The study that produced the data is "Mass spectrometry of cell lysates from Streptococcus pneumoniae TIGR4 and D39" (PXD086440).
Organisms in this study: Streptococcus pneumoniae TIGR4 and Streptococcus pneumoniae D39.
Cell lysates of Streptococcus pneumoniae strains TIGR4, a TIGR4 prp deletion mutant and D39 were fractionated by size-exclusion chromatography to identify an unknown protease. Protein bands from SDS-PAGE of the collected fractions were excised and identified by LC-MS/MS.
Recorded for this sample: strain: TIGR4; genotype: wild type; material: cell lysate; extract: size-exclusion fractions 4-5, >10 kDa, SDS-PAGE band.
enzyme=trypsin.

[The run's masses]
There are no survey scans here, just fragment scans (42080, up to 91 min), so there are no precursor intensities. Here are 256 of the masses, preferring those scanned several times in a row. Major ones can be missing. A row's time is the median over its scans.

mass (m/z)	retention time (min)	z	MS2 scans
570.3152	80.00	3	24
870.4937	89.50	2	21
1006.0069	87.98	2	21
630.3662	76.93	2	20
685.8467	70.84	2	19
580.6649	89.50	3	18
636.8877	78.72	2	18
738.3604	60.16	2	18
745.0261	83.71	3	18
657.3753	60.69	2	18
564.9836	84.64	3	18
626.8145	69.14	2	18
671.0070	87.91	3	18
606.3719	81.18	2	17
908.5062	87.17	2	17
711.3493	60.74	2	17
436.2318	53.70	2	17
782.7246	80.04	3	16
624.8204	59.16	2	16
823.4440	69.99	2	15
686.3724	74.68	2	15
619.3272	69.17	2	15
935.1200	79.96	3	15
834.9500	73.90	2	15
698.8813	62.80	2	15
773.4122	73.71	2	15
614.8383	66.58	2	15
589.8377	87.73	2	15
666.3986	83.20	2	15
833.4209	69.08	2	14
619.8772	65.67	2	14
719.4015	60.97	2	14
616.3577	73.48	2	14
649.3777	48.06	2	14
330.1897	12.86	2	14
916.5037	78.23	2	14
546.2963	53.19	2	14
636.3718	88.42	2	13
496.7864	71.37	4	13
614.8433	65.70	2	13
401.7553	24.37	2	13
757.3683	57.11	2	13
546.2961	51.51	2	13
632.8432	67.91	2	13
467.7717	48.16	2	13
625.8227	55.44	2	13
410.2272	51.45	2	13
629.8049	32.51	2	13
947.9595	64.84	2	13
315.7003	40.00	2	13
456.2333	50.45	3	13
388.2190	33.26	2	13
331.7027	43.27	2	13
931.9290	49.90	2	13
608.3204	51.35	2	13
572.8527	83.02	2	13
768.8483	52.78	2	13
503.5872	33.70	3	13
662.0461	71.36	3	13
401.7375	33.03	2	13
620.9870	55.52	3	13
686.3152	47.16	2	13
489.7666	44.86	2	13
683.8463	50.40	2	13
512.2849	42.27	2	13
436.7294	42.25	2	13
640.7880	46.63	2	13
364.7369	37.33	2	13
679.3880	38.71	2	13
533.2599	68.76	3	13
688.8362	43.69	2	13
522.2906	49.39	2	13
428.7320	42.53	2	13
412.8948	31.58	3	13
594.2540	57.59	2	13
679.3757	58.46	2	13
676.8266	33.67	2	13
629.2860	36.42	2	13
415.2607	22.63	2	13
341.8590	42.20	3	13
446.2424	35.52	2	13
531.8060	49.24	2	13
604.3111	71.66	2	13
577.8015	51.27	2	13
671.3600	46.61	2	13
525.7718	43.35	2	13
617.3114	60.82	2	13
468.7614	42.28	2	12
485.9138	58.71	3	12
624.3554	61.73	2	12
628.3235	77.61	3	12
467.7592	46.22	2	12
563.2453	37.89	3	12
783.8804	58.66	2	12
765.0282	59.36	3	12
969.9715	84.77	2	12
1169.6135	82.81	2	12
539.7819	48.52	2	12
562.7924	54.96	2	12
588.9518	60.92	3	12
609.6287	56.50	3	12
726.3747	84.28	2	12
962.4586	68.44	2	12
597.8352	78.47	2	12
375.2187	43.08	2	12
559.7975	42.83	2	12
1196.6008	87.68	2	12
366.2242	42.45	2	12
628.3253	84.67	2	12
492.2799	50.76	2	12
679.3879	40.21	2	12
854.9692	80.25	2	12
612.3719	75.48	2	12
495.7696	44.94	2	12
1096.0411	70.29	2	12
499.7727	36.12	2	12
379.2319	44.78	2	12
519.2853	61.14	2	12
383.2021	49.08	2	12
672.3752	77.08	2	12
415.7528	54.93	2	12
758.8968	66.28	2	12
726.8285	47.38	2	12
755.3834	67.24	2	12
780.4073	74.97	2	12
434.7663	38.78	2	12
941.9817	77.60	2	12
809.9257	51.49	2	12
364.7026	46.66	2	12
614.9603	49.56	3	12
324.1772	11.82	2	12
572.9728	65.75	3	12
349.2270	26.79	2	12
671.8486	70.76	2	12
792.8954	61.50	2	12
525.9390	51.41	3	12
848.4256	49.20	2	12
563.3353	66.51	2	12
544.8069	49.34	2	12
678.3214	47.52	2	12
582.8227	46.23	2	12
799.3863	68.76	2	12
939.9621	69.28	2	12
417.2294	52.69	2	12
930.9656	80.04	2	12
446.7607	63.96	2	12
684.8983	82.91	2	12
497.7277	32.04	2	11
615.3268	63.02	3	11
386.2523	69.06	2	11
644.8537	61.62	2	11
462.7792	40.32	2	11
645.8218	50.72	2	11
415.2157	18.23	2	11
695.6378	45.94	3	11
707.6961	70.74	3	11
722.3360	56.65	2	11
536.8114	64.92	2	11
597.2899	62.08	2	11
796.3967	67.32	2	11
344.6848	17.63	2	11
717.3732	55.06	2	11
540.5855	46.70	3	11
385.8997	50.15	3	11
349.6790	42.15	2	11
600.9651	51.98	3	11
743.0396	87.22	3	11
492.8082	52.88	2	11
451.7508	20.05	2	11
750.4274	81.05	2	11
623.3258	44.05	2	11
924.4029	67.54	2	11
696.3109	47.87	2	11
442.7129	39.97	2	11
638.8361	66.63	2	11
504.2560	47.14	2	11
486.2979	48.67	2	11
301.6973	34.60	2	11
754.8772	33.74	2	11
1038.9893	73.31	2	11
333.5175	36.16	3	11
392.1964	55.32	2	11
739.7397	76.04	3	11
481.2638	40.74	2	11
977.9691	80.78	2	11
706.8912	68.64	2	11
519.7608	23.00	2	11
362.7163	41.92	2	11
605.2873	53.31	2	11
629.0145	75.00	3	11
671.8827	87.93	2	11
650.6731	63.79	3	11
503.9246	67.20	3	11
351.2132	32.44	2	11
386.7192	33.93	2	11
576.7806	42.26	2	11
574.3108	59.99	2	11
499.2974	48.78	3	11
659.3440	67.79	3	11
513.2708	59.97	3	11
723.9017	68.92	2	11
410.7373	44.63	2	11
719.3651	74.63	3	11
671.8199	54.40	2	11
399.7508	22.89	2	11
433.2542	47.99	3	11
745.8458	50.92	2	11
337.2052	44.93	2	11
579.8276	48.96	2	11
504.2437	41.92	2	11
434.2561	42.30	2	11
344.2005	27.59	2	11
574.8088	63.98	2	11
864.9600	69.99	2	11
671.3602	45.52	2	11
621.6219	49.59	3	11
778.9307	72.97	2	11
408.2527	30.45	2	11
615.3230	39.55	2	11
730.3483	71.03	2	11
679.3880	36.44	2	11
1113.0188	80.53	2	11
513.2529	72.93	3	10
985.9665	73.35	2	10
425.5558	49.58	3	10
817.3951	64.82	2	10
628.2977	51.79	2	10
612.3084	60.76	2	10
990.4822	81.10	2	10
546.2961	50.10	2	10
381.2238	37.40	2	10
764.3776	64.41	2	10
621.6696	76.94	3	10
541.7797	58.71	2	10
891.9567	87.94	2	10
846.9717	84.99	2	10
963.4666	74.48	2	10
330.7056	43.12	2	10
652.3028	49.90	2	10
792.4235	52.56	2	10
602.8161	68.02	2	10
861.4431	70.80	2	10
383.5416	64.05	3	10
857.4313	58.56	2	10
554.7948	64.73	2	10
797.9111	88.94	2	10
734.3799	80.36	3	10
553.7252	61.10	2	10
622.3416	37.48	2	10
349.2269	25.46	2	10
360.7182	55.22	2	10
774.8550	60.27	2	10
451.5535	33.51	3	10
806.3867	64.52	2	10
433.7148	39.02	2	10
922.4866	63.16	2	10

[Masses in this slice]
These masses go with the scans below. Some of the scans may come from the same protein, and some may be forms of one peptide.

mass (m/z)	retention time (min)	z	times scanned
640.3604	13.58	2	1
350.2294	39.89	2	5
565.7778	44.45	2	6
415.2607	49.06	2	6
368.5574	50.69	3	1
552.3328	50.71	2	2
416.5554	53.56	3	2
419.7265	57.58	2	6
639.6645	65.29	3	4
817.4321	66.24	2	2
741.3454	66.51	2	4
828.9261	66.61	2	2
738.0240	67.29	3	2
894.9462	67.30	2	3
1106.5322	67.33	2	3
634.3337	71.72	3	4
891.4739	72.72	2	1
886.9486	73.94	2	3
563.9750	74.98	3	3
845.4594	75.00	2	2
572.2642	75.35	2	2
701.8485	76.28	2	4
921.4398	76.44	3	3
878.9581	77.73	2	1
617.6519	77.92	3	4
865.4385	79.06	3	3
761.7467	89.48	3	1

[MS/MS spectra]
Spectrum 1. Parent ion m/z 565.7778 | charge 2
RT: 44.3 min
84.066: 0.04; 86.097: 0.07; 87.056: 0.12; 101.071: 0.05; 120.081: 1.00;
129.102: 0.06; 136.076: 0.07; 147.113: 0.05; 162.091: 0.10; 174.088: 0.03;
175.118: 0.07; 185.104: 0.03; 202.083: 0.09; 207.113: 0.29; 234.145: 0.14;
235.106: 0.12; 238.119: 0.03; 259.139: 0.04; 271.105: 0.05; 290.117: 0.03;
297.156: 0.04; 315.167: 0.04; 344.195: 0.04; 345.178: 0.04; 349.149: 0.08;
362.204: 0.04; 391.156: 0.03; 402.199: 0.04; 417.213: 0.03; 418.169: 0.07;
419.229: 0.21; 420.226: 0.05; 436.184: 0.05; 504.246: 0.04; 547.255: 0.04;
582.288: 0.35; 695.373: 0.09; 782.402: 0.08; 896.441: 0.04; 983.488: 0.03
Peptide call: FSNSIYGQSK (prob. 99%)
Ions assigned: 147.113 is y1; 234.145 is y2; 362.204 is y3; 419.229 is y4; 582.288 is y5; 695.373 is y6; 782.402 is y7; 896.441 is y8; 983.488 is y9; 235.106 is b2; 349.149 is b3; 436.184 is b4; 129.102 is y1-H2O; 344.195 is y3-H2O; 345.178 is y3-NH3; 402.199 is y4-NH3; 418.169 is b4-H2O; 207.113 is a2; 174.088 is int SN-CO; 202.083 is int SN; 297.156 is int NSI-H2O; 315.167 is int NSI; 86.097 is imm(L/I); 87.056 is imm(N); 101.071 is imm(Q); 120.081 is imm(F); 136.076 is imm(Y)

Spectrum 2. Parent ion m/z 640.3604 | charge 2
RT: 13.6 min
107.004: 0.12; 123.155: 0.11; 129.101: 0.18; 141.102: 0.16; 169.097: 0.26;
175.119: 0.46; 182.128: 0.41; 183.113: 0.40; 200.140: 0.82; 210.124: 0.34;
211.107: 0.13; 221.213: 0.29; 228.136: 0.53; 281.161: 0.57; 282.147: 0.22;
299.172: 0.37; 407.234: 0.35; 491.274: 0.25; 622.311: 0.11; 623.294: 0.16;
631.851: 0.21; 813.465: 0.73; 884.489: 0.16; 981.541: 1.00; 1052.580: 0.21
Peptide call: QVAPAPSRPATGK (prob. 90%)
Ions assigned: 813.465 is y8; 407.234 is y8²⁺; 884.489 is y9; 981.541 is y10; 491.274 is y10²⁺; 1052.580 is y11; 228.136 is b2; 299.172 is b3; 129.101 is y1-H2O; 210.124 is b2-H2O; 211.107 is b2-NH3; 281.161 is b3-H2O; 282.147 is b3-NH3; 200.140 is a2; 631.851 is p-NH3²⁺; 141.102 is int AP-CO; 169.097 is int AP

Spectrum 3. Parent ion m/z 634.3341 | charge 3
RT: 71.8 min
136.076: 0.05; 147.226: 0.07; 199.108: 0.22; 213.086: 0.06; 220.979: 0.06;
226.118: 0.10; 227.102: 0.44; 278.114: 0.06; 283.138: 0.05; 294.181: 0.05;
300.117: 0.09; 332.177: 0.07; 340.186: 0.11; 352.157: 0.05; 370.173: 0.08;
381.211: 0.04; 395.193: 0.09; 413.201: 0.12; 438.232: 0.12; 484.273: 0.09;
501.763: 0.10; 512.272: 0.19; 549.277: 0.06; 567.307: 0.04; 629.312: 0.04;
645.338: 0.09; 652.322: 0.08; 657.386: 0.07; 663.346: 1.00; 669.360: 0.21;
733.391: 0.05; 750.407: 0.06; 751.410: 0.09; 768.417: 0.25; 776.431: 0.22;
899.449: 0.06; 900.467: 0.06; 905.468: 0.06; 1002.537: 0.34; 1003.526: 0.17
Peptide call: KQPDSLVMPEIPQGSFK (prob. 99%)
Ions assigned: 294.181 is y2; 381.211 is y3; 438.232 is y4; 663.346 is y6; 332.177 is y6²⁺; 776.431 is y7; 905.468 is y8; 1002.537 is y9; 501.763 is y9²⁺; 669.360 is b6; 768.417 is b7; 899.449 is b8; 549.277 is y5-NH3; 645.338 is y6-H2O; 226.118 is b4-H2O²⁺; 652.322 is b6-NH3; 750.407 is b7-H2O; 751.410 is b7-NH3; 199.108 is int PE-CO; 213.086 is int PD; 227.102 is int PE; 283.138 is int PQG; 300.117 is int PDS; 340.186 is int PEI; 370.173 is int PQGS; 413.201 is int PDSL; 512.272 is int PDSLV

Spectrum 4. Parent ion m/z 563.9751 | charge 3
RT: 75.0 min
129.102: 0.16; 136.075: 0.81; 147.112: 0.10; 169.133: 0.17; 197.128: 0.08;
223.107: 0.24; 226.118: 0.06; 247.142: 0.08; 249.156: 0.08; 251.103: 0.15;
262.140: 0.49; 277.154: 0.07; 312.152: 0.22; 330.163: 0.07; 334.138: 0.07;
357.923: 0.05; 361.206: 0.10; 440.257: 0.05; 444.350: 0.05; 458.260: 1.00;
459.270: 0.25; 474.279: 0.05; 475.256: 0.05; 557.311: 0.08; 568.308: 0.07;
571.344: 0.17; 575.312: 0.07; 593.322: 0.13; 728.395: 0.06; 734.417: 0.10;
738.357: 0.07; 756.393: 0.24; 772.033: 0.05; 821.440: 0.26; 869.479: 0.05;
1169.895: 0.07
Peptide call: KLYSTYLSYLPVDK (prob. 99%)
Ions assigned: 147.112 is y1; 262.140 is y2; 361.206 is y3; 458.260 is y4; 571.344 is y5; 734.417 is y6; 821.440 is y7; 593.322 is b5; 756.393 is b6; 869.479 is b7; 129.102 is y1-H2O; 440.257 is y4-H2O; 474.279 is b4-H2O; 475.256 is b4-NH3; 575.312 is b5-H2O; 728.395 is a6; 169.133 is int PV-CO; 197.128 is int PV; 223.107 is int YS-CO; 251.103 is int YS; 277.154 is int LY; 136.075 is imm(Y)

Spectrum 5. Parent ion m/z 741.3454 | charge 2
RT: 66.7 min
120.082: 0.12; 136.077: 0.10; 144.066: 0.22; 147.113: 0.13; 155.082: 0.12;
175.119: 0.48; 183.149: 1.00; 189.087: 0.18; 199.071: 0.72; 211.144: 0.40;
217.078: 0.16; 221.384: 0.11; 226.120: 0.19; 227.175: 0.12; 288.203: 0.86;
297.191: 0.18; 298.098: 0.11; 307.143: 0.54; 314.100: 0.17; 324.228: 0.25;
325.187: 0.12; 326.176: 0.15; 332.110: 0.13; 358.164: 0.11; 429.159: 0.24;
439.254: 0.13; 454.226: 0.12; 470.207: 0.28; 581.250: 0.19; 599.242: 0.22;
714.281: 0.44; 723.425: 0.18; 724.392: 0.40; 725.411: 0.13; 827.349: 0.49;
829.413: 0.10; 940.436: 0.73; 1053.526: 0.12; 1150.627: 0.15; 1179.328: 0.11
Peptide call: DTDPILLDEYC[Carbamidomethyl]K (prob. 99%)
Ions assigned: 147.113 is y1; 307.143 is y2; 470.207 is y3; 599.242 is y4; 714.281 is y5; 827.349 is y6; 940.436 is y7; 1053.526 is y8; 217.078 is b2; 332.110 is b3; 429.159 is b4; 581.250 is y4-H2O; 199.071 is b2-H2O; 314.100 is b3-H2O; 189.087 is a2; 183.149 is int PI-CO; 211.144 is int PI; 227.175 is int IL; 324.228 is int PIL; 439.254 is int DPIL; 136.077 is imm(Y)

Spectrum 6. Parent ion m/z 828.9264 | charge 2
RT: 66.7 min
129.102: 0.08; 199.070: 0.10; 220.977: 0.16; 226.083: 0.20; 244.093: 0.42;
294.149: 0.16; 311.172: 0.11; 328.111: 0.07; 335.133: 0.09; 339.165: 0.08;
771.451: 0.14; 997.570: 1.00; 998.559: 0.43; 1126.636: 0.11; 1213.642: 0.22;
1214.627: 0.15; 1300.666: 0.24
Peptide call: ENISSEPEAVEIIAR (prob. 90%)
Ions assigned: 997.570 is y9; 1213.642 is y11; 1300.666 is y12; 244.093 is b2; 226.083 is b2-H2O; 339.165 is b3-H2O

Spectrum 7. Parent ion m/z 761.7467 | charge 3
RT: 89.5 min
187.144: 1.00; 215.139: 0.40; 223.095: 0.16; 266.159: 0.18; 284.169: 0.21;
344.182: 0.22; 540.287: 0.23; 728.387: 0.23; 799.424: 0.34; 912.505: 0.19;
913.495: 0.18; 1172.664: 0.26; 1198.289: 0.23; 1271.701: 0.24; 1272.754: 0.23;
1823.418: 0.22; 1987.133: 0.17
Peptide call: TLEEPTQNVVFILATTELHK (prob. 90%)
Ions assigned: 284.169 is y2; 728.387 is y6; 799.424 is y7; 912.505 is y8; 1172.664 is y10; 215.139 is b2; 344.182 is b3; 266.159 is y2-H2O; 187.144 is a2

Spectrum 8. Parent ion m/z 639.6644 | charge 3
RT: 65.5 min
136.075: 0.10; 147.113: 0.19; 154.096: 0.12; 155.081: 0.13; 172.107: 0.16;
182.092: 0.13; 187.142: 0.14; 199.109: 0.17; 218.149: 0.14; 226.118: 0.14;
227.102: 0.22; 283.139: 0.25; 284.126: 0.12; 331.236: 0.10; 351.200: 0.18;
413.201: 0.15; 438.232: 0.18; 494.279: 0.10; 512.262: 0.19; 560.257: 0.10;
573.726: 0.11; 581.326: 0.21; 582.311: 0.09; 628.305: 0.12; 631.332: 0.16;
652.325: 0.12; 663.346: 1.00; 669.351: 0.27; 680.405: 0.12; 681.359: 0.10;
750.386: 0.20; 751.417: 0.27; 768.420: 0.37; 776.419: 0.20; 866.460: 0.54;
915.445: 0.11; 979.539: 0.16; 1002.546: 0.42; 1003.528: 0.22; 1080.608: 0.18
Relative to scan 3, this peptide measures about 15.99 Da heavier. Recurring here: scan 3's b6, b7, y4, y6 and y7. Shifted by that mass: scan 3's b8 to 915.445.
Peptide call: KQPDSLVM[Oxidation]PEIPQGSFK (prob. 99%)
Ions assigned: 147.113 is y1; 438.232 is y4; 663.346 is y6; 776.419 is y7; 681.359 is y12²⁺; 669.351 is b6; 768.420 is b7; 915.445 is b8; 226.118 is b4-H2O²⁺; 652.325 is b6-NH3; 283.139 is int PQG; 413.201 is int PDSL

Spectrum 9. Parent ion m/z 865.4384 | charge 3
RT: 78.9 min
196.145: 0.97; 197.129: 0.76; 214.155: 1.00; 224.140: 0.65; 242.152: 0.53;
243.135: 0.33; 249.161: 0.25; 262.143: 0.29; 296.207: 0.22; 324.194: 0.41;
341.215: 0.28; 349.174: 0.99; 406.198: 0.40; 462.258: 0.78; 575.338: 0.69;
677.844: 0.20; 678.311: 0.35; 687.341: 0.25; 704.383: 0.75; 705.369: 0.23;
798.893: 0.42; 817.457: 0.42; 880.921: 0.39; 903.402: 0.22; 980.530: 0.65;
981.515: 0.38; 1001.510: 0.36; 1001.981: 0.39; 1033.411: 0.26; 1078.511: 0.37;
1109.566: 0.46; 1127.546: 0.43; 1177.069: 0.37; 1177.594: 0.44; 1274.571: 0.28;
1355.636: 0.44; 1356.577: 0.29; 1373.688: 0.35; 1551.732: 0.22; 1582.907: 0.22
Peptide call: QLVEENRPEYNIEYIELLSDK (prob. 99%)
Ions assigned: 262.143 is y2; 349.174 is y3; 462.258 is y4; 575.338 is y5; 704.383 is y6; 817.457 is y7; 980.530 is y8; 1109.566 is y9; 1127.546 is y18²⁺; 1177.069 is y19²⁺; 242.152 is b2; 341.215 is b3; 224.140 is b2-H2O; 324.194 is b3-NH3; 1078.511 is b9-NH3; 1355.636 is b11-NH3; 678.311 is b11-NH3²⁺; 798.893 is b13-H2O²⁺; 880.921 is b14-NH3²⁺; 1001.981 is b16-NH3²⁺; 214.155 is a2; 243.135 is int IE; 406.198 is int IEY

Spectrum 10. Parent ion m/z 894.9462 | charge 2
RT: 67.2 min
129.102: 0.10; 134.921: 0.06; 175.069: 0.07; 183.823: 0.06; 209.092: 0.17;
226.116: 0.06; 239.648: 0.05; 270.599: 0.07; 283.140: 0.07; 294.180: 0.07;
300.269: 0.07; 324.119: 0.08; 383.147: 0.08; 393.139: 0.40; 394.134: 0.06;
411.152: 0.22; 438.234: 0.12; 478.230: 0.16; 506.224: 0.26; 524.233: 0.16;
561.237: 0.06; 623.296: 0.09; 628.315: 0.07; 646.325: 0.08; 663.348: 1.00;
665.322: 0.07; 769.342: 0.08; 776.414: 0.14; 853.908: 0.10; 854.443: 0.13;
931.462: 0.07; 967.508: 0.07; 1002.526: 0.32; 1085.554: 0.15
Against scan 3, the neutral mass is about 112.10 Da lighter. The peaks in common include that scan's y2, y4, y6 and y9.
Peptide call: QPDSLVM[Oxidation]PEIPQGSFK (prob. 90%)
Ions assigned: 294.180 is y2; 438.234 is y4; 663.348 is y6; 1002.526 is y9; 226.116 is b2; 129.102 is y1-H2O; 646.325 is y6-NH3; 1085.554 is y10-CH4SO; 209.092 is b2-NH3; 324.119 is b3-NH3; 411.152 is b4-NH3; 524.233 is b5-NH3; 623.296 is b6-NH3; 769.342 is b7-H2O; 283.140 is int PQG

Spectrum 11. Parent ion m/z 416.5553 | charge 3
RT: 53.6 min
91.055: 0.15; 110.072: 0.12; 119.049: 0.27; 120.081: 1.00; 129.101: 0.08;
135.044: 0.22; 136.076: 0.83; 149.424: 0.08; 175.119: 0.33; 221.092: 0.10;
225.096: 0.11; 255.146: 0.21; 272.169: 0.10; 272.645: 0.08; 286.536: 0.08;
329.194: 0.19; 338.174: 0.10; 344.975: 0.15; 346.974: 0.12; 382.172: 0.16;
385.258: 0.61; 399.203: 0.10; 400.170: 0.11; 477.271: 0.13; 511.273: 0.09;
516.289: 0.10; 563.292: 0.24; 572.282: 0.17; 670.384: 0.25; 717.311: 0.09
Peptide call: ISHAYLFSGPR (prob. 99%)
Ions assigned: 175.119 is y1; 272.169 is y2; 329.194 is y3; 563.292 is y5; 572.282 is b5; 255.146 is y2-NH3; 399.203 is y4-NH3; 225.096 is int SH; 110.072 is imm(H); 120.081 is imm(F); 136.076 is imm(Y)

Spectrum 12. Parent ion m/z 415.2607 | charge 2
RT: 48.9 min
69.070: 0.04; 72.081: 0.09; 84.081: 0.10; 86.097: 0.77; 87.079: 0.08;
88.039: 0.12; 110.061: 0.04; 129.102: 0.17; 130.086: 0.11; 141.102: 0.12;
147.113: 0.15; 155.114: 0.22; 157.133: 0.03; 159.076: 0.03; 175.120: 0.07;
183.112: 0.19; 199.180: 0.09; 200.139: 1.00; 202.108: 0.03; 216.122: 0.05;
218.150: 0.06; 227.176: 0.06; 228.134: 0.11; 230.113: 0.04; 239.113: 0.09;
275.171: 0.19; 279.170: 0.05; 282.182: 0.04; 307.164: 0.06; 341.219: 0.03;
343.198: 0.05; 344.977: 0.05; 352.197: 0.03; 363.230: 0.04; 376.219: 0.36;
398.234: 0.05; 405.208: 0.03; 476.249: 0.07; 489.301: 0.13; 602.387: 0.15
Peptide call: NILITGAK (prob. 99%)
Ions assigned: 147.113 is y1; 218.150 is y2; 275.171 is y3; 376.219 is y4; 489.301 is y5; 602.387 is y6; 228.134 is b2; 341.219 is b3; 129.102 is y1-H2O; 130.086 is y1-NH3; 200.139 is a2; 159.076 is int TG; 199.180 is int IL-CO; 227.176 is int IL; 230.113 is int TGA; 343.198 is int ITGA; 84.081 is imm(K-NH3); 86.097 is imm(L/I)

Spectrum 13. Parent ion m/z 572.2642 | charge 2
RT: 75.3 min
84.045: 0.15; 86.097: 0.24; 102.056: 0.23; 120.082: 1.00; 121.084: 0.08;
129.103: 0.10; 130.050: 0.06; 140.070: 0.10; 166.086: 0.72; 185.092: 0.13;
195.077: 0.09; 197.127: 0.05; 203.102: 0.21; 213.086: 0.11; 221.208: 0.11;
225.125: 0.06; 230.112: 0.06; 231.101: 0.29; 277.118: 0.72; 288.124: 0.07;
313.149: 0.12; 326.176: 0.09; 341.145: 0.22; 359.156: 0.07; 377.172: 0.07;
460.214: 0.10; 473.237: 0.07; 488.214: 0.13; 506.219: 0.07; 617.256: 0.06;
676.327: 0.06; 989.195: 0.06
Peptide call: ETGAFEITEF (prob. 99%)
Ions assigned: 166.086 is y1; 231.101 is b2; 288.124 is b3; 359.156 is b4; 506.219 is b5; 277.118 is y2-H2O; 213.086 is b2-H2O; 341.145 is b4-H2O; 488.214 is b5-H2O; 617.256 is b6-H2O; 102.056 is a1; 203.102 is a2; 230.112 is int TGA; 84.045 is imm(E-H2O); 86.097 is imm(L/I); 120.082 is imm(F); 121.084 is imm(F) isotope

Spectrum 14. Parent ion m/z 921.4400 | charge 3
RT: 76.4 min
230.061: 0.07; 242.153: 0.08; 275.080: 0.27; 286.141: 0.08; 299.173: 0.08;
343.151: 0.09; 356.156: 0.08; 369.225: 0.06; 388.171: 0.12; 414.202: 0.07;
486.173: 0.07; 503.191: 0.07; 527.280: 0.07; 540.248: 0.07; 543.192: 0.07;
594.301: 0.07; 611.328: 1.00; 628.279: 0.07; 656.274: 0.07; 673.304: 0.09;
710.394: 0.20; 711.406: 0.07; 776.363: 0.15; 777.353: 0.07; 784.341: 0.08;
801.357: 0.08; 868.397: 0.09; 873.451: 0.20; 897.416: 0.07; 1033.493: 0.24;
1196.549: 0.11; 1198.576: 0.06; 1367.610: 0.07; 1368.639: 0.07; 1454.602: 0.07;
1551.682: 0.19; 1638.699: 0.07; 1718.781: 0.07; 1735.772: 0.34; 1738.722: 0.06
Peptide call: C[Carbamidomethyl]NLDGLQILPSPSGNYC[Carbamidomethyl]YVPTTHR (prob. 99%)
Ions assigned: 611.328 is y5; 710.394 is y6; 873.451 is y7; 1033.493 is y8; 1196.549 is y9; 1367.610 is y11; 1551.682 is y13; 776.363 is y13²⁺; 1735.772 is y15; 868.397 is y15²⁺; 275.080 is b2; 388.171 is b3; 503.191 is b4; 673.304 is b6; 801.357 is b7; 594.301 is y5-NH3; 1718.781 is y15-NH3; 486.173 is b4-NH3; 543.192 is b5-NH3; 656.274 is b6-NH3; 784.341 is b7-NH3; 897.416 is b8-NH3; 286.141 is int LDG; 299.173 is int GLQ; 356.156 is int PSGN

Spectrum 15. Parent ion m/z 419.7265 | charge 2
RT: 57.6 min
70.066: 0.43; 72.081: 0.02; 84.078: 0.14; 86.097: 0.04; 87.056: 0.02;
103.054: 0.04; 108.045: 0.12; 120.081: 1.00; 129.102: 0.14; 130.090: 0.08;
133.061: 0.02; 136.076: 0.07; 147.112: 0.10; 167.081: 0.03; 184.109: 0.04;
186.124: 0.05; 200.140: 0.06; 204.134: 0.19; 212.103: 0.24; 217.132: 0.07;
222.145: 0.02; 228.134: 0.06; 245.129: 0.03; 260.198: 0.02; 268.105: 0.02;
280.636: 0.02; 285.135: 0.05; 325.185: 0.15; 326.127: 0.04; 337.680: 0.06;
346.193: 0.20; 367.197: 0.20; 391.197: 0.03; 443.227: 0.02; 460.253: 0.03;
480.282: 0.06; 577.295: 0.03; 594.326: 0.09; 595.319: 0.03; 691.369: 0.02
Peptide call: FPNLYGK (prob. 99%)
Ions assigned: 147.112 is y1; 204.134 is y2; 367.197 is y3; 480.282 is y4; 594.326 is y5; 346.193 is y6²⁺; 245.129 is b2; 129.102 is y1-H2O; 186.124 is y2-H2O; 577.295 is y5-NH3; 337.680 is y6-NH3²⁺; 217.132 is a2; 184.109 is int PN-CO; 200.140 is int NL-CO; 212.103 is int PN; 228.134 is int NL; 325.185 is int PNL; 391.197 is int NLY; 70.066 is imm(P); 86.097 is imm(L/I); 87.056 is imm(N); 120.081 is imm(F); 136.076 is imm(Y)

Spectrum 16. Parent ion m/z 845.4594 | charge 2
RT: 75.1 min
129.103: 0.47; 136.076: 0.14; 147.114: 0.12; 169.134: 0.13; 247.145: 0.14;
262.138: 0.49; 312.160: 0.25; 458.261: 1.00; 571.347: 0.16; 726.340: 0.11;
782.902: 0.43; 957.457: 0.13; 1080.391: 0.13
The same neutral mass as scan 4, in a different charge state and at about the same time. Shared peaks include that scan's y1, y2, y4 and y5.
Peptide call: KLYSTYLSYLPVDK (prob. 90%)
Ions assigned: 147.114 is y1; 262.138 is y2; 458.261 is y4; 571.347 is y5; 129.103 is y1-H2O; 136.076 is imm(Y)

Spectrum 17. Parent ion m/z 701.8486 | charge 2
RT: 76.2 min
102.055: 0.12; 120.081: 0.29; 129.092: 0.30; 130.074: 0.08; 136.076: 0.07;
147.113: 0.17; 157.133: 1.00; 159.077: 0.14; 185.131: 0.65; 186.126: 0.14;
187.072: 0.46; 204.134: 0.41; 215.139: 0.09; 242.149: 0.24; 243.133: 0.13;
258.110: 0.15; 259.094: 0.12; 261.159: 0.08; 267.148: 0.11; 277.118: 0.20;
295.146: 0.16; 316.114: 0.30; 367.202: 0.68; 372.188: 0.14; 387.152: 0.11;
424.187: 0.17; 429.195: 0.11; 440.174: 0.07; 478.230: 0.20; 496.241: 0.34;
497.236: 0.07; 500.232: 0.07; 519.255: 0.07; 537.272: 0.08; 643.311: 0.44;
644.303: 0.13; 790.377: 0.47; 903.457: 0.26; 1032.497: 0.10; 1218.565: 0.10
Peptide call: LAGEELFFEYGK (prob. 99%)
Ions assigned: 147.113 is y1; 204.134 is y2; 367.202 is y3; 496.241 is y4; 643.311 is y5; 790.377 is y6; 903.457 is y7; 1032.497 is y8; 1218.565 is y10; 185.131 is b2; 242.149 is b3; 500.232 is b5; 478.230 is y4-H2O; 157.133 is a2; 159.077 is int GE-CO; 187.072 is int GE; 215.139 is int EL-CO; 243.133 is int EL; 258.110 is int AGE; 259.094 is int EE; 261.159 is int LF; 267.148 is int FF-CO; 277.118 is int FE; 295.146 is int FF; 316.114 is int GEE; 387.152 is int AGEE; 424.187 is int FFE; 429.195 is int GEEL; 537.272 is int ELFF; 102.055 is imm(E); 120.081 is imm(F); 136.076 is imm(Y)

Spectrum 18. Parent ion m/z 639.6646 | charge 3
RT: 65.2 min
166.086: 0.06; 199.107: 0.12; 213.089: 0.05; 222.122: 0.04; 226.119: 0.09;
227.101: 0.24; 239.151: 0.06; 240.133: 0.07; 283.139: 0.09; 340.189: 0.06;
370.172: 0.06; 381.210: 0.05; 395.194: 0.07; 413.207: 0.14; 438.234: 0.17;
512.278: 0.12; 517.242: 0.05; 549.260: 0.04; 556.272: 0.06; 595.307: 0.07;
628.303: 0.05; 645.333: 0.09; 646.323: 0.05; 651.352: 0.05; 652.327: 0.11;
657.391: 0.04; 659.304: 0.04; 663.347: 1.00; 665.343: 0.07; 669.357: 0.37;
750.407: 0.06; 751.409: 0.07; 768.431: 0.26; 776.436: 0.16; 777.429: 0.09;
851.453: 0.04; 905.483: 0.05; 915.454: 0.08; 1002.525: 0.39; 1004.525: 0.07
Same precursor as scan 8 and at about the same time. The peaks in common include that scan's b6, b7, b8, y4, y6 and y7.
Peptide call: KQPDSLVM[Oxidation]PEIPQGSFK (prob. 99%)
Ions assigned: 381.210 is y3; 438.234 is y4; 663.347 is y6; 776.436 is y7; 905.483 is y8; 1002.525 is y9; 556.272 is b5; 669.357 is b6; 768.431 is b7; 915.454 is b8; 549.260 is y5-NH3; 645.333 is y6-H2O; 646.323 is y6-NH3; 239.151 is b2-H2O; 240.133 is b2-NH3; 226.119 is b4-H2O²⁺; 651.352 is b6-H2O; 652.327 is b6-NH3; 750.407 is b7-H2O; 751.409 is b7-NH3; 199.107 is int PE-CO; 213.089 is int PD; 227.101 is int PE; 283.139 is int PQG; 340.189 is int PEI; 370.172 is int PQGS; 413.207 is int PDSL; 517.242 is int PQGSF; 659.304 is int PDSLVM[Oxidation]

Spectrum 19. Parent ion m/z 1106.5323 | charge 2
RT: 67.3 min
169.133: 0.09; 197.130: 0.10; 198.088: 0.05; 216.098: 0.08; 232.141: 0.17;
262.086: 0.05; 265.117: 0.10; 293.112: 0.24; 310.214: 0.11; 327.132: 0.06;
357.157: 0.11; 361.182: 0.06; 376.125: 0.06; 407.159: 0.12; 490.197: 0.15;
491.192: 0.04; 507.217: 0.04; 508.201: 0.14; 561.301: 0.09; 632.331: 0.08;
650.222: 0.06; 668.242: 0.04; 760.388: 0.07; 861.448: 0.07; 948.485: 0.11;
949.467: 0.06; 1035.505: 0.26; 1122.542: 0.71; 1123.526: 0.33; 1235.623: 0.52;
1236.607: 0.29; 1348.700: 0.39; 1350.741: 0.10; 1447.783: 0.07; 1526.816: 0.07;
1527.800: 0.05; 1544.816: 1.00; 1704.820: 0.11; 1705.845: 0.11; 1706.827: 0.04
Peptide call: YENTC[Carbamidomethyl]PVLLSSSTQASLEGR (prob. 99%)
Ions assigned: 232.141 is y2; 361.182 is y3; 561.301 is y5; 632.331 is y6; 760.388 is y7; 861.448 is y8; 948.485 is y9; 1035.505 is y10; 1122.542 is y11; 1235.623 is y12; 1348.700 is y13; 1447.783 is y14; 1544.816 is y15; 293.112 is b2; 407.159 is b3; 508.201 is b4; 668.242 is b5; 1526.816 is y15-H2O; 1527.800 is y15-NH3; 490.197 is b4-H2O; 650.222 is b5-H2O; 265.117 is a2; 169.133 is int PV-CO; 197.130 is int PV; 198.088 is int NT-H2O; 216.098 is int NT; 262.086 is int TC[Carbamidomethyl]; 310.214 is int PVL; 357.157 is int C[Carbamidomethyl]PV

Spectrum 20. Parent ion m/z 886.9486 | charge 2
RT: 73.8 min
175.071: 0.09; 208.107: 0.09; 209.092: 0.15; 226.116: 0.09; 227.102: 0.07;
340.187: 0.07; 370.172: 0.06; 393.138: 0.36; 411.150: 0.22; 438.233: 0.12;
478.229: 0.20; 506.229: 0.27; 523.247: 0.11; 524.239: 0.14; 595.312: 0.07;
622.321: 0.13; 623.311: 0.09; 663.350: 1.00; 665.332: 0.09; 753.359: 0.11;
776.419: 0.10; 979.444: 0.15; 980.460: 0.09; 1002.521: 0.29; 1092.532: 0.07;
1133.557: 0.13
Compared with scan 10, this peptide measures about 16.00 Da lighter. The peaks in common include that scan's b2, y4, y6 and y9.
Peptide call: QPDSLVMPEIPQGSFK (prob. 90%)
Ions assigned: 438.233 is y4; 663.350 is y6; 776.419 is y7; 1002.521 is y9; 1133.557 is y10; 226.116 is b2; 208.107 is b2-H2O; 209.092 is b2-NH3; 411.150 is b4-NH3; 523.247 is b5-H2O; 524.239 is b5-NH3; 622.321 is b6-H2O; 623.311 is b6-NH3; 753.359 is b7-H2O; 979.444 is b9-H2O; 1092.532 is b10-H2O; 227.102 is int PE; 340.187 is int PEI; 370.172 is int PQGS

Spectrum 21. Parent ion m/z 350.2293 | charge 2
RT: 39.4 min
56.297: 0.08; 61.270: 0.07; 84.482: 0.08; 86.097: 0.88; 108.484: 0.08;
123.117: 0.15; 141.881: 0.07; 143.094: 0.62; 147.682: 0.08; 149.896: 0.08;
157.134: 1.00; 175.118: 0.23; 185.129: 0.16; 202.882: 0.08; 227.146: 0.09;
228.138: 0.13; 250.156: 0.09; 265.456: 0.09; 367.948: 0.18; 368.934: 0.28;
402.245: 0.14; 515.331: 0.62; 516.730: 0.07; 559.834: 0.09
Peptide call: AILGIGR (prob. 50%) or something else (prob. 50%)
Ions assigned: 175.118 is y1; 402.245 is y4; 515.331 is y5; 185.129 is b2; 157.134 is a2; 86.097 is imm(L/I)

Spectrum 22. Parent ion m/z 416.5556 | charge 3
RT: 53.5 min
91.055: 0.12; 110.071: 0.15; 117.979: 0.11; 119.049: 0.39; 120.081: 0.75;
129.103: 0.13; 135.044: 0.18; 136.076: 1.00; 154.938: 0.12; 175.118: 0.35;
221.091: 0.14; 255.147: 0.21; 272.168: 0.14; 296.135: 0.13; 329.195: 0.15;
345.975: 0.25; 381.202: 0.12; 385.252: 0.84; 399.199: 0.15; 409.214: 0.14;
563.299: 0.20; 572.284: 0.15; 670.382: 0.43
Same precursor as scan 11 and at about the same time. Recurring here: scan 11's b5, y1, y2, y3 and y5.
Peptide call: ISHAYLFSGPR (prob. 99%)
Ions assigned: 175.118 is y1; 272.168 is y2; 329.195 is y3; 563.299 is y5; 409.214 is b4; 572.284 is b5; 255.147 is y2-NH3; 399.199 is y4-NH3; 296.135 is int SHA; 110.071 is imm(H); 120.081 is imm(F); 136.076 is imm(Y)

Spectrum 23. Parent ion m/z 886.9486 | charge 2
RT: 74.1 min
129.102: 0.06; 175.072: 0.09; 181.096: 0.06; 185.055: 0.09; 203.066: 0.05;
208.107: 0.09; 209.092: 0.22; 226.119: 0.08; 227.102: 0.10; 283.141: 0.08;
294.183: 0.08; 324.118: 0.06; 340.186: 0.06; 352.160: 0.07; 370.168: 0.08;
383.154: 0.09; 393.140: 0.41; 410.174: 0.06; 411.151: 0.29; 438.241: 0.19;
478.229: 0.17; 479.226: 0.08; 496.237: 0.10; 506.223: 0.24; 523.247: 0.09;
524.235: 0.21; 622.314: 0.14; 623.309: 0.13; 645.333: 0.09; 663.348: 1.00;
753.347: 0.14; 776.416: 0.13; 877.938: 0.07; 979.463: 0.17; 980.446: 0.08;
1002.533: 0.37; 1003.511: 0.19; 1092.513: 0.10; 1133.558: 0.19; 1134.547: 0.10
Same precursor as scan 20 and at about the same time. Recurring here: that scan's b2, y4, y6, y7, y9 and y10.
Peptide call: QPDSLVMPEIPQGSFK (prob. 90%)
Ions assigned: 294.183 is y2; 438.241 is y4; 663.348 is y6; 776.416 is y7; 1002.533 is y9; 1133.558 is y10; 226.119 is b2; 129.102 is y1-H2O; 645.333 is y6-H2O; 208.107 is b2-H2O; 209.092 is b2-NH3; 324.118 is b3-NH3; 410.174 is b4-H2O; 411.151 is b4-NH3; 523.247 is b5-H2O; 524.235 is b5-NH3; 622.314 is b6-H2O; 623.309 is b6-NH3; 753.347 is b7-H2O; 979.463 is b9-H2O; 980.446 is b9-NH3; 877.938 is p-H2O²⁺; 175.072 is int DS-CO; 185.055 is int DS-H2O; 203.066 is int DS; 227.102 is int PE; 283.141 is int PQG; 340.186 is int PEI

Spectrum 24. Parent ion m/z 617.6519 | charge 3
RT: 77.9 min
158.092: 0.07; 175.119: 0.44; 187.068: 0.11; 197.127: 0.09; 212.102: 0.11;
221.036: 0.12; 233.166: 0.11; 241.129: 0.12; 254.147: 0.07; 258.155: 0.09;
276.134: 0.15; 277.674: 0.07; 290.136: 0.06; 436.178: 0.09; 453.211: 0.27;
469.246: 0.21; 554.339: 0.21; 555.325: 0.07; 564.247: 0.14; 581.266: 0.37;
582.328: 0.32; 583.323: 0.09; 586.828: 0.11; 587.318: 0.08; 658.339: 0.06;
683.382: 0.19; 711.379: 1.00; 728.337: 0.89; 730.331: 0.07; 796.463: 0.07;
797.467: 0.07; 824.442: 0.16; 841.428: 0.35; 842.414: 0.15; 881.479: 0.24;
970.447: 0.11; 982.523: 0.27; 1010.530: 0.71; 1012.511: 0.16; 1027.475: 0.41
Peptide call: TRPNLEIGEIFQYDR (prob. 99%)
Ions assigned: 175.119 is y1; 453.211 is y3; 581.266 is y4; 728.337 is y5; 841.428 is y6; 970.447 is y7; 1027.475 is y8; 258.155 is b2; 469.246 is b4; 582.328 is b5; 711.379 is b6; 881.479 is b8; 1010.530 is b9; 158.092 is y1-NH3; 436.178 is y3-NH3; 564.247 is y4-NH3; 241.129 is b2-NH3; 554.339 is a5; 683.382 is a6; 982.523 is a9; 212.102 is int PN; 276.134 is int FQ

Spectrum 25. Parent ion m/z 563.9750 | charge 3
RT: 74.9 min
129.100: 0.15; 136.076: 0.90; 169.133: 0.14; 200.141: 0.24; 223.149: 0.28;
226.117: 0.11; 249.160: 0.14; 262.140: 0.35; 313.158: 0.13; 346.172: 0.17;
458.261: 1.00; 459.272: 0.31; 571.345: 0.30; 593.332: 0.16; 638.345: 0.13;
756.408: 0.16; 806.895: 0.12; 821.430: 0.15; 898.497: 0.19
The same precursor as scan 4 and at about the same time. Shared peaks include scan 4's b5, y2, y4 and y5.
Peptide call: KLYSTYLSYLPVDK (prob. 90%)
Ions assigned: 262.140 is y2; 458.261 is y4; 571.345 is y5; 593.332 is b5; 136.076 is imm(Y)

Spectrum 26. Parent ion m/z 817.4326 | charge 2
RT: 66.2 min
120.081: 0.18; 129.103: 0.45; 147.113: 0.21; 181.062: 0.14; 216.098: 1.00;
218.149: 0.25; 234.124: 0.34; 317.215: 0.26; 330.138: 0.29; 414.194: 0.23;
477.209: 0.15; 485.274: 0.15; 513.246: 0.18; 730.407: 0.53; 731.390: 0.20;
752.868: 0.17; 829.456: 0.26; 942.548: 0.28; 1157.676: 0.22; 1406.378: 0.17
Peptide call: SQNFSQLVGQEVVAK (prob. 99%)
Ions assigned: 147.113 is y1; 218.149 is y2; 317.215 is y3; 730.407 is y7; 942.548 is y9; 216.098 is b2; 330.138 is b3; 477.209 is b4; 129.103 is y1-H2O; 120.081 is imm(F)

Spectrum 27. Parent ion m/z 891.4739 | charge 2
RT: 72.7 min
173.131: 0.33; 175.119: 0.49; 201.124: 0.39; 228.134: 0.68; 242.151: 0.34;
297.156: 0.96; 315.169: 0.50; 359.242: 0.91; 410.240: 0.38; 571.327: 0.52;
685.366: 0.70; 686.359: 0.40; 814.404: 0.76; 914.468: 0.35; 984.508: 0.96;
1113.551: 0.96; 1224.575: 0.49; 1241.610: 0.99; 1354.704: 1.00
Peptide call: VQSILQEAVENPDLAR (prob. 99%)
Ions assigned: 175.119 is y1; 359.242 is y3; 571.327 is y5; 685.366 is y6; 814.404 is y7; 984.508 is y9; 1113.551 is y10; 1241.610 is y11; 1354.704 is y12; 228.134 is b2; 315.169 is b3; 1224.575 is y11-NH3; 297.156 is b3-H2O; 410.240 is b4-H2O; 201.124 is int SI; 242.151 is int LQ

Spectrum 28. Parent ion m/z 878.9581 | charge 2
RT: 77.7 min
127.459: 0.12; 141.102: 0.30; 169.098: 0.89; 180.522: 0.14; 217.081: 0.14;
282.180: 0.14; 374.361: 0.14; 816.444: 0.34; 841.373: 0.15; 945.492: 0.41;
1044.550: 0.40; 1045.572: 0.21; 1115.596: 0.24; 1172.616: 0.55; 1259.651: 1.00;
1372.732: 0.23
Peptide call: SEPALSGAVENEIATLR (prob. 99%)
Ions assigned: 816.444 is y7; 945.492 is y8; 1044.550 is y9; 1115.596 is y10; 1172.616 is y11; 1259.651 is y12; 1372.732 is y13; 217.081 is b2; 141.102 is int PA-CO; 169.098 is int PA; 282.180 is int PAL

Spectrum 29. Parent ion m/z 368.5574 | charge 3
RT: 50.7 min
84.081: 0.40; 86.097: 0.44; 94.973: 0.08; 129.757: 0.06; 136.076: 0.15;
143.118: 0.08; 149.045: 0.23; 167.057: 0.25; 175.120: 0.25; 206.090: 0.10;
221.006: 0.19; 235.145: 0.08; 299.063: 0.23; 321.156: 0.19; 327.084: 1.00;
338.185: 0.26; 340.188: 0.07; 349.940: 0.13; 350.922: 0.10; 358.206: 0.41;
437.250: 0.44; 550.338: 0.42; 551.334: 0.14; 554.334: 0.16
Peptide call: KTGAPVLVYR (prob. 99%)
Ions assigned: 175.120 is y1; 338.185 is y2; 437.250 is y3; 550.338 is y4; 358.206 is b4; 554.334 is b6; 321.156 is y2-NH3; 84.081 is imm(K-NH3); 86.097 is imm(L/I); 136.076 is imm(Y)

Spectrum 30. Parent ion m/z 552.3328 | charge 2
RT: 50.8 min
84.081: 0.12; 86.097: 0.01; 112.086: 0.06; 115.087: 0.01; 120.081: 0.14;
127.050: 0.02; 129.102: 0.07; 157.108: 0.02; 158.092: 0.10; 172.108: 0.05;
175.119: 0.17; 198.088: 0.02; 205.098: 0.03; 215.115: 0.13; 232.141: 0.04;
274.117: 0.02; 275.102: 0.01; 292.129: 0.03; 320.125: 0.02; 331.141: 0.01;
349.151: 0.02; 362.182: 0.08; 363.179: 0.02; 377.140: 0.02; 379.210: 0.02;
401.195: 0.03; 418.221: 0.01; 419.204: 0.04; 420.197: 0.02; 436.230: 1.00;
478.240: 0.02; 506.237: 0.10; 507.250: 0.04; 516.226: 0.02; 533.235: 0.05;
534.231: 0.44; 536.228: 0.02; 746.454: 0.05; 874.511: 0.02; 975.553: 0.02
Peptide call: KTGAPVLVYR (prob. 90%)
Ions assigned: 175.119 is y1; 746.454 is y6; 874.511 is y8; 975.553 is y9; 157.108 is y1-H2O; 158.092 is y1-NH3; 84.081 is imm(K-NH3); 86.097 is imm(L/I); 112.086 is imm(R-NH3)

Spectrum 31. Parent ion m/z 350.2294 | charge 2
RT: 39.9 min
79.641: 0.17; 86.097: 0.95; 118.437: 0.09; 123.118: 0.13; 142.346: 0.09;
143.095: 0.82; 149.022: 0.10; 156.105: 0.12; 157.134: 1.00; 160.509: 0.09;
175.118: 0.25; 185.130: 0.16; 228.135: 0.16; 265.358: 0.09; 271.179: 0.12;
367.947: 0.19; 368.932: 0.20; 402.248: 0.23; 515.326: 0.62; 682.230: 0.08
Peptide call: AILGIGR (prob. 45%) or something else (prob. 55%)
Ions assigned: 175.118 is y1; 402.248 is y4; 515.326 is y5; 185.130 is b2; 157.134 is a2; 228.135 is int GIG; 86.097 is imm(L/I)

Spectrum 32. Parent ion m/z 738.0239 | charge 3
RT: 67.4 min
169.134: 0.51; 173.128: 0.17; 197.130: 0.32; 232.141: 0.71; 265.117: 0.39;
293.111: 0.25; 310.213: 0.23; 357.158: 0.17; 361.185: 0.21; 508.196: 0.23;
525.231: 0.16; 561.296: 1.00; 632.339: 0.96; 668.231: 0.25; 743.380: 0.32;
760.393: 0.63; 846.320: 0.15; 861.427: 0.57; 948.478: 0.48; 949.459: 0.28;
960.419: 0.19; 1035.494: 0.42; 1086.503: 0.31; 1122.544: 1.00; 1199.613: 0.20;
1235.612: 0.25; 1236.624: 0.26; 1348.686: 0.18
Same neutral mass as scan 19, in a different charge state and at about the same time. The peaks in common include scan 19's y5, y6, y7, y9, y10, y11, y12 and y13.
Peptide call: YENTC[Carbamidomethyl]PVLLSSSTQASLEGR (prob. 99%)
Ions assigned: 232.141 is y2; 361.185 is y3; 561.296 is y5; 632.339 is y6; 760.393 is y7; 861.427 is y8; 948.478 is y9; 1035.494 is y10; 1122.544 is y11; 1235.612 is y12; 1348.686 is y13; 293.111 is b2; 508.196 is b4; 668.231 is b5; 743.380 is y7-NH3; 960.419 is b8-NH3; 265.117 is a2; 310.213 is int PVL; 357.158 is int C[Carbamidomethyl]PV; 1236.624 is y12 isotope

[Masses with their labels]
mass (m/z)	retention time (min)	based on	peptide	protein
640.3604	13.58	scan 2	QVAPAPSRPATGK	dnaX
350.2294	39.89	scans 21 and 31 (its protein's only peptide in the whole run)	AILGIGR (only a guess)	Phosphotransferase enzyme family (A0A098AQ64), if the peptide is right (rests on one peptide)
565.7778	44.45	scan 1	FSNSIYGQSK	cps4K
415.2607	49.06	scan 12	NILITGAK	cps4K
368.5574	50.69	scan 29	KTGAPVLVYR	cps4K
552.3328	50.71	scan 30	KTGAPVLVYR	cps4K
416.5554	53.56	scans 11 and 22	ISHAYLFSGPR	dnaX
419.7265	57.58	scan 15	FPNLYGK	cps4K
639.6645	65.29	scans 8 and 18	KQPDSLVM[Oxidation]PEIPQGSFK	cps4K
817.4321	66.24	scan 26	SQNFSQLVGQEVVAK	dnaX
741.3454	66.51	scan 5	DTDPILLDEYC[Carbamidomethyl]K	cps4K
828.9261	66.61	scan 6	ENISSEPEAVEIIAR	dnaX
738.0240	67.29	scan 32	YENTC[Carbamidomethyl]PVLLSSSTQASLEGR	cps4K
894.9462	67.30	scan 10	QPDSLVM[Oxidation]PEIPQGSFK	cps4K
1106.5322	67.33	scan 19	YENTC[Carbamidomethyl]PVLLSSSTQASLEGR	cps4K
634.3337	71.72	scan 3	KQPDSLVMPEIPQGSFK	cps4K
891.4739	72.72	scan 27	VQSILQEAVENPDLAR	dnaX
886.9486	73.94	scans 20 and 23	QPDSLVMPEIPQGSFK	cps4K
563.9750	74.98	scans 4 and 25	KLYSTYLSYLPVDK	cps4K
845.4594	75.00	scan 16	KLYSTYLSYLPVDK	cps4K
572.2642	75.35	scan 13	ETGAFEITEF	rpoY
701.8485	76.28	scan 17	LAGEELFFEYGK	cps4K
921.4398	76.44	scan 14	C[Carbamidomethyl]NLDGLQILPSPSGNYC[Carbamidomethyl]YVPTTHR	cps4K
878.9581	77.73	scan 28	SEPALSGAVENEIATLR	dnaX
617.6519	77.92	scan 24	TRPNLEIGEIFQYDR	cps4K
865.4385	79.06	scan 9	QLVEENRPEYNIEYIELLSDK	rpoY
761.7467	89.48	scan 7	TLEEPTQNVVFILATTELHK	dnaX

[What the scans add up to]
- Scans 1, 3, 4, 5, 8, 10, 12, 14, 15, 16, 17, 18, 19, 20, 23, 24, 25, 29, 30 and 32: 12 peptides of Capsular polysaccharide biosynthesis protein Cps4K (cps4K, A0A0H2UNG2). These scans cover residues 4-11, 32-58, 96-154, 209-232, 247-263 and 265-278 of its 409 residues.
- Scans 2, 6, 7, 11, 22, 26, 27 and 28: 7 peptides of DNA-directed DNA polymerase (dnaX, A0A0H2ZNH8). These scans cover residues 11-25, 36-46, 141-160, 193-207, 355-371, 390-402 and 412-427 of its 551 residues.
- Scans 9 and 13: 2 peptides of DNA-directed RNA polymerase subunit epsilon (rpoY, Q04MU7). These scans cover residues 41-61 and 68-77 of its 77 residues.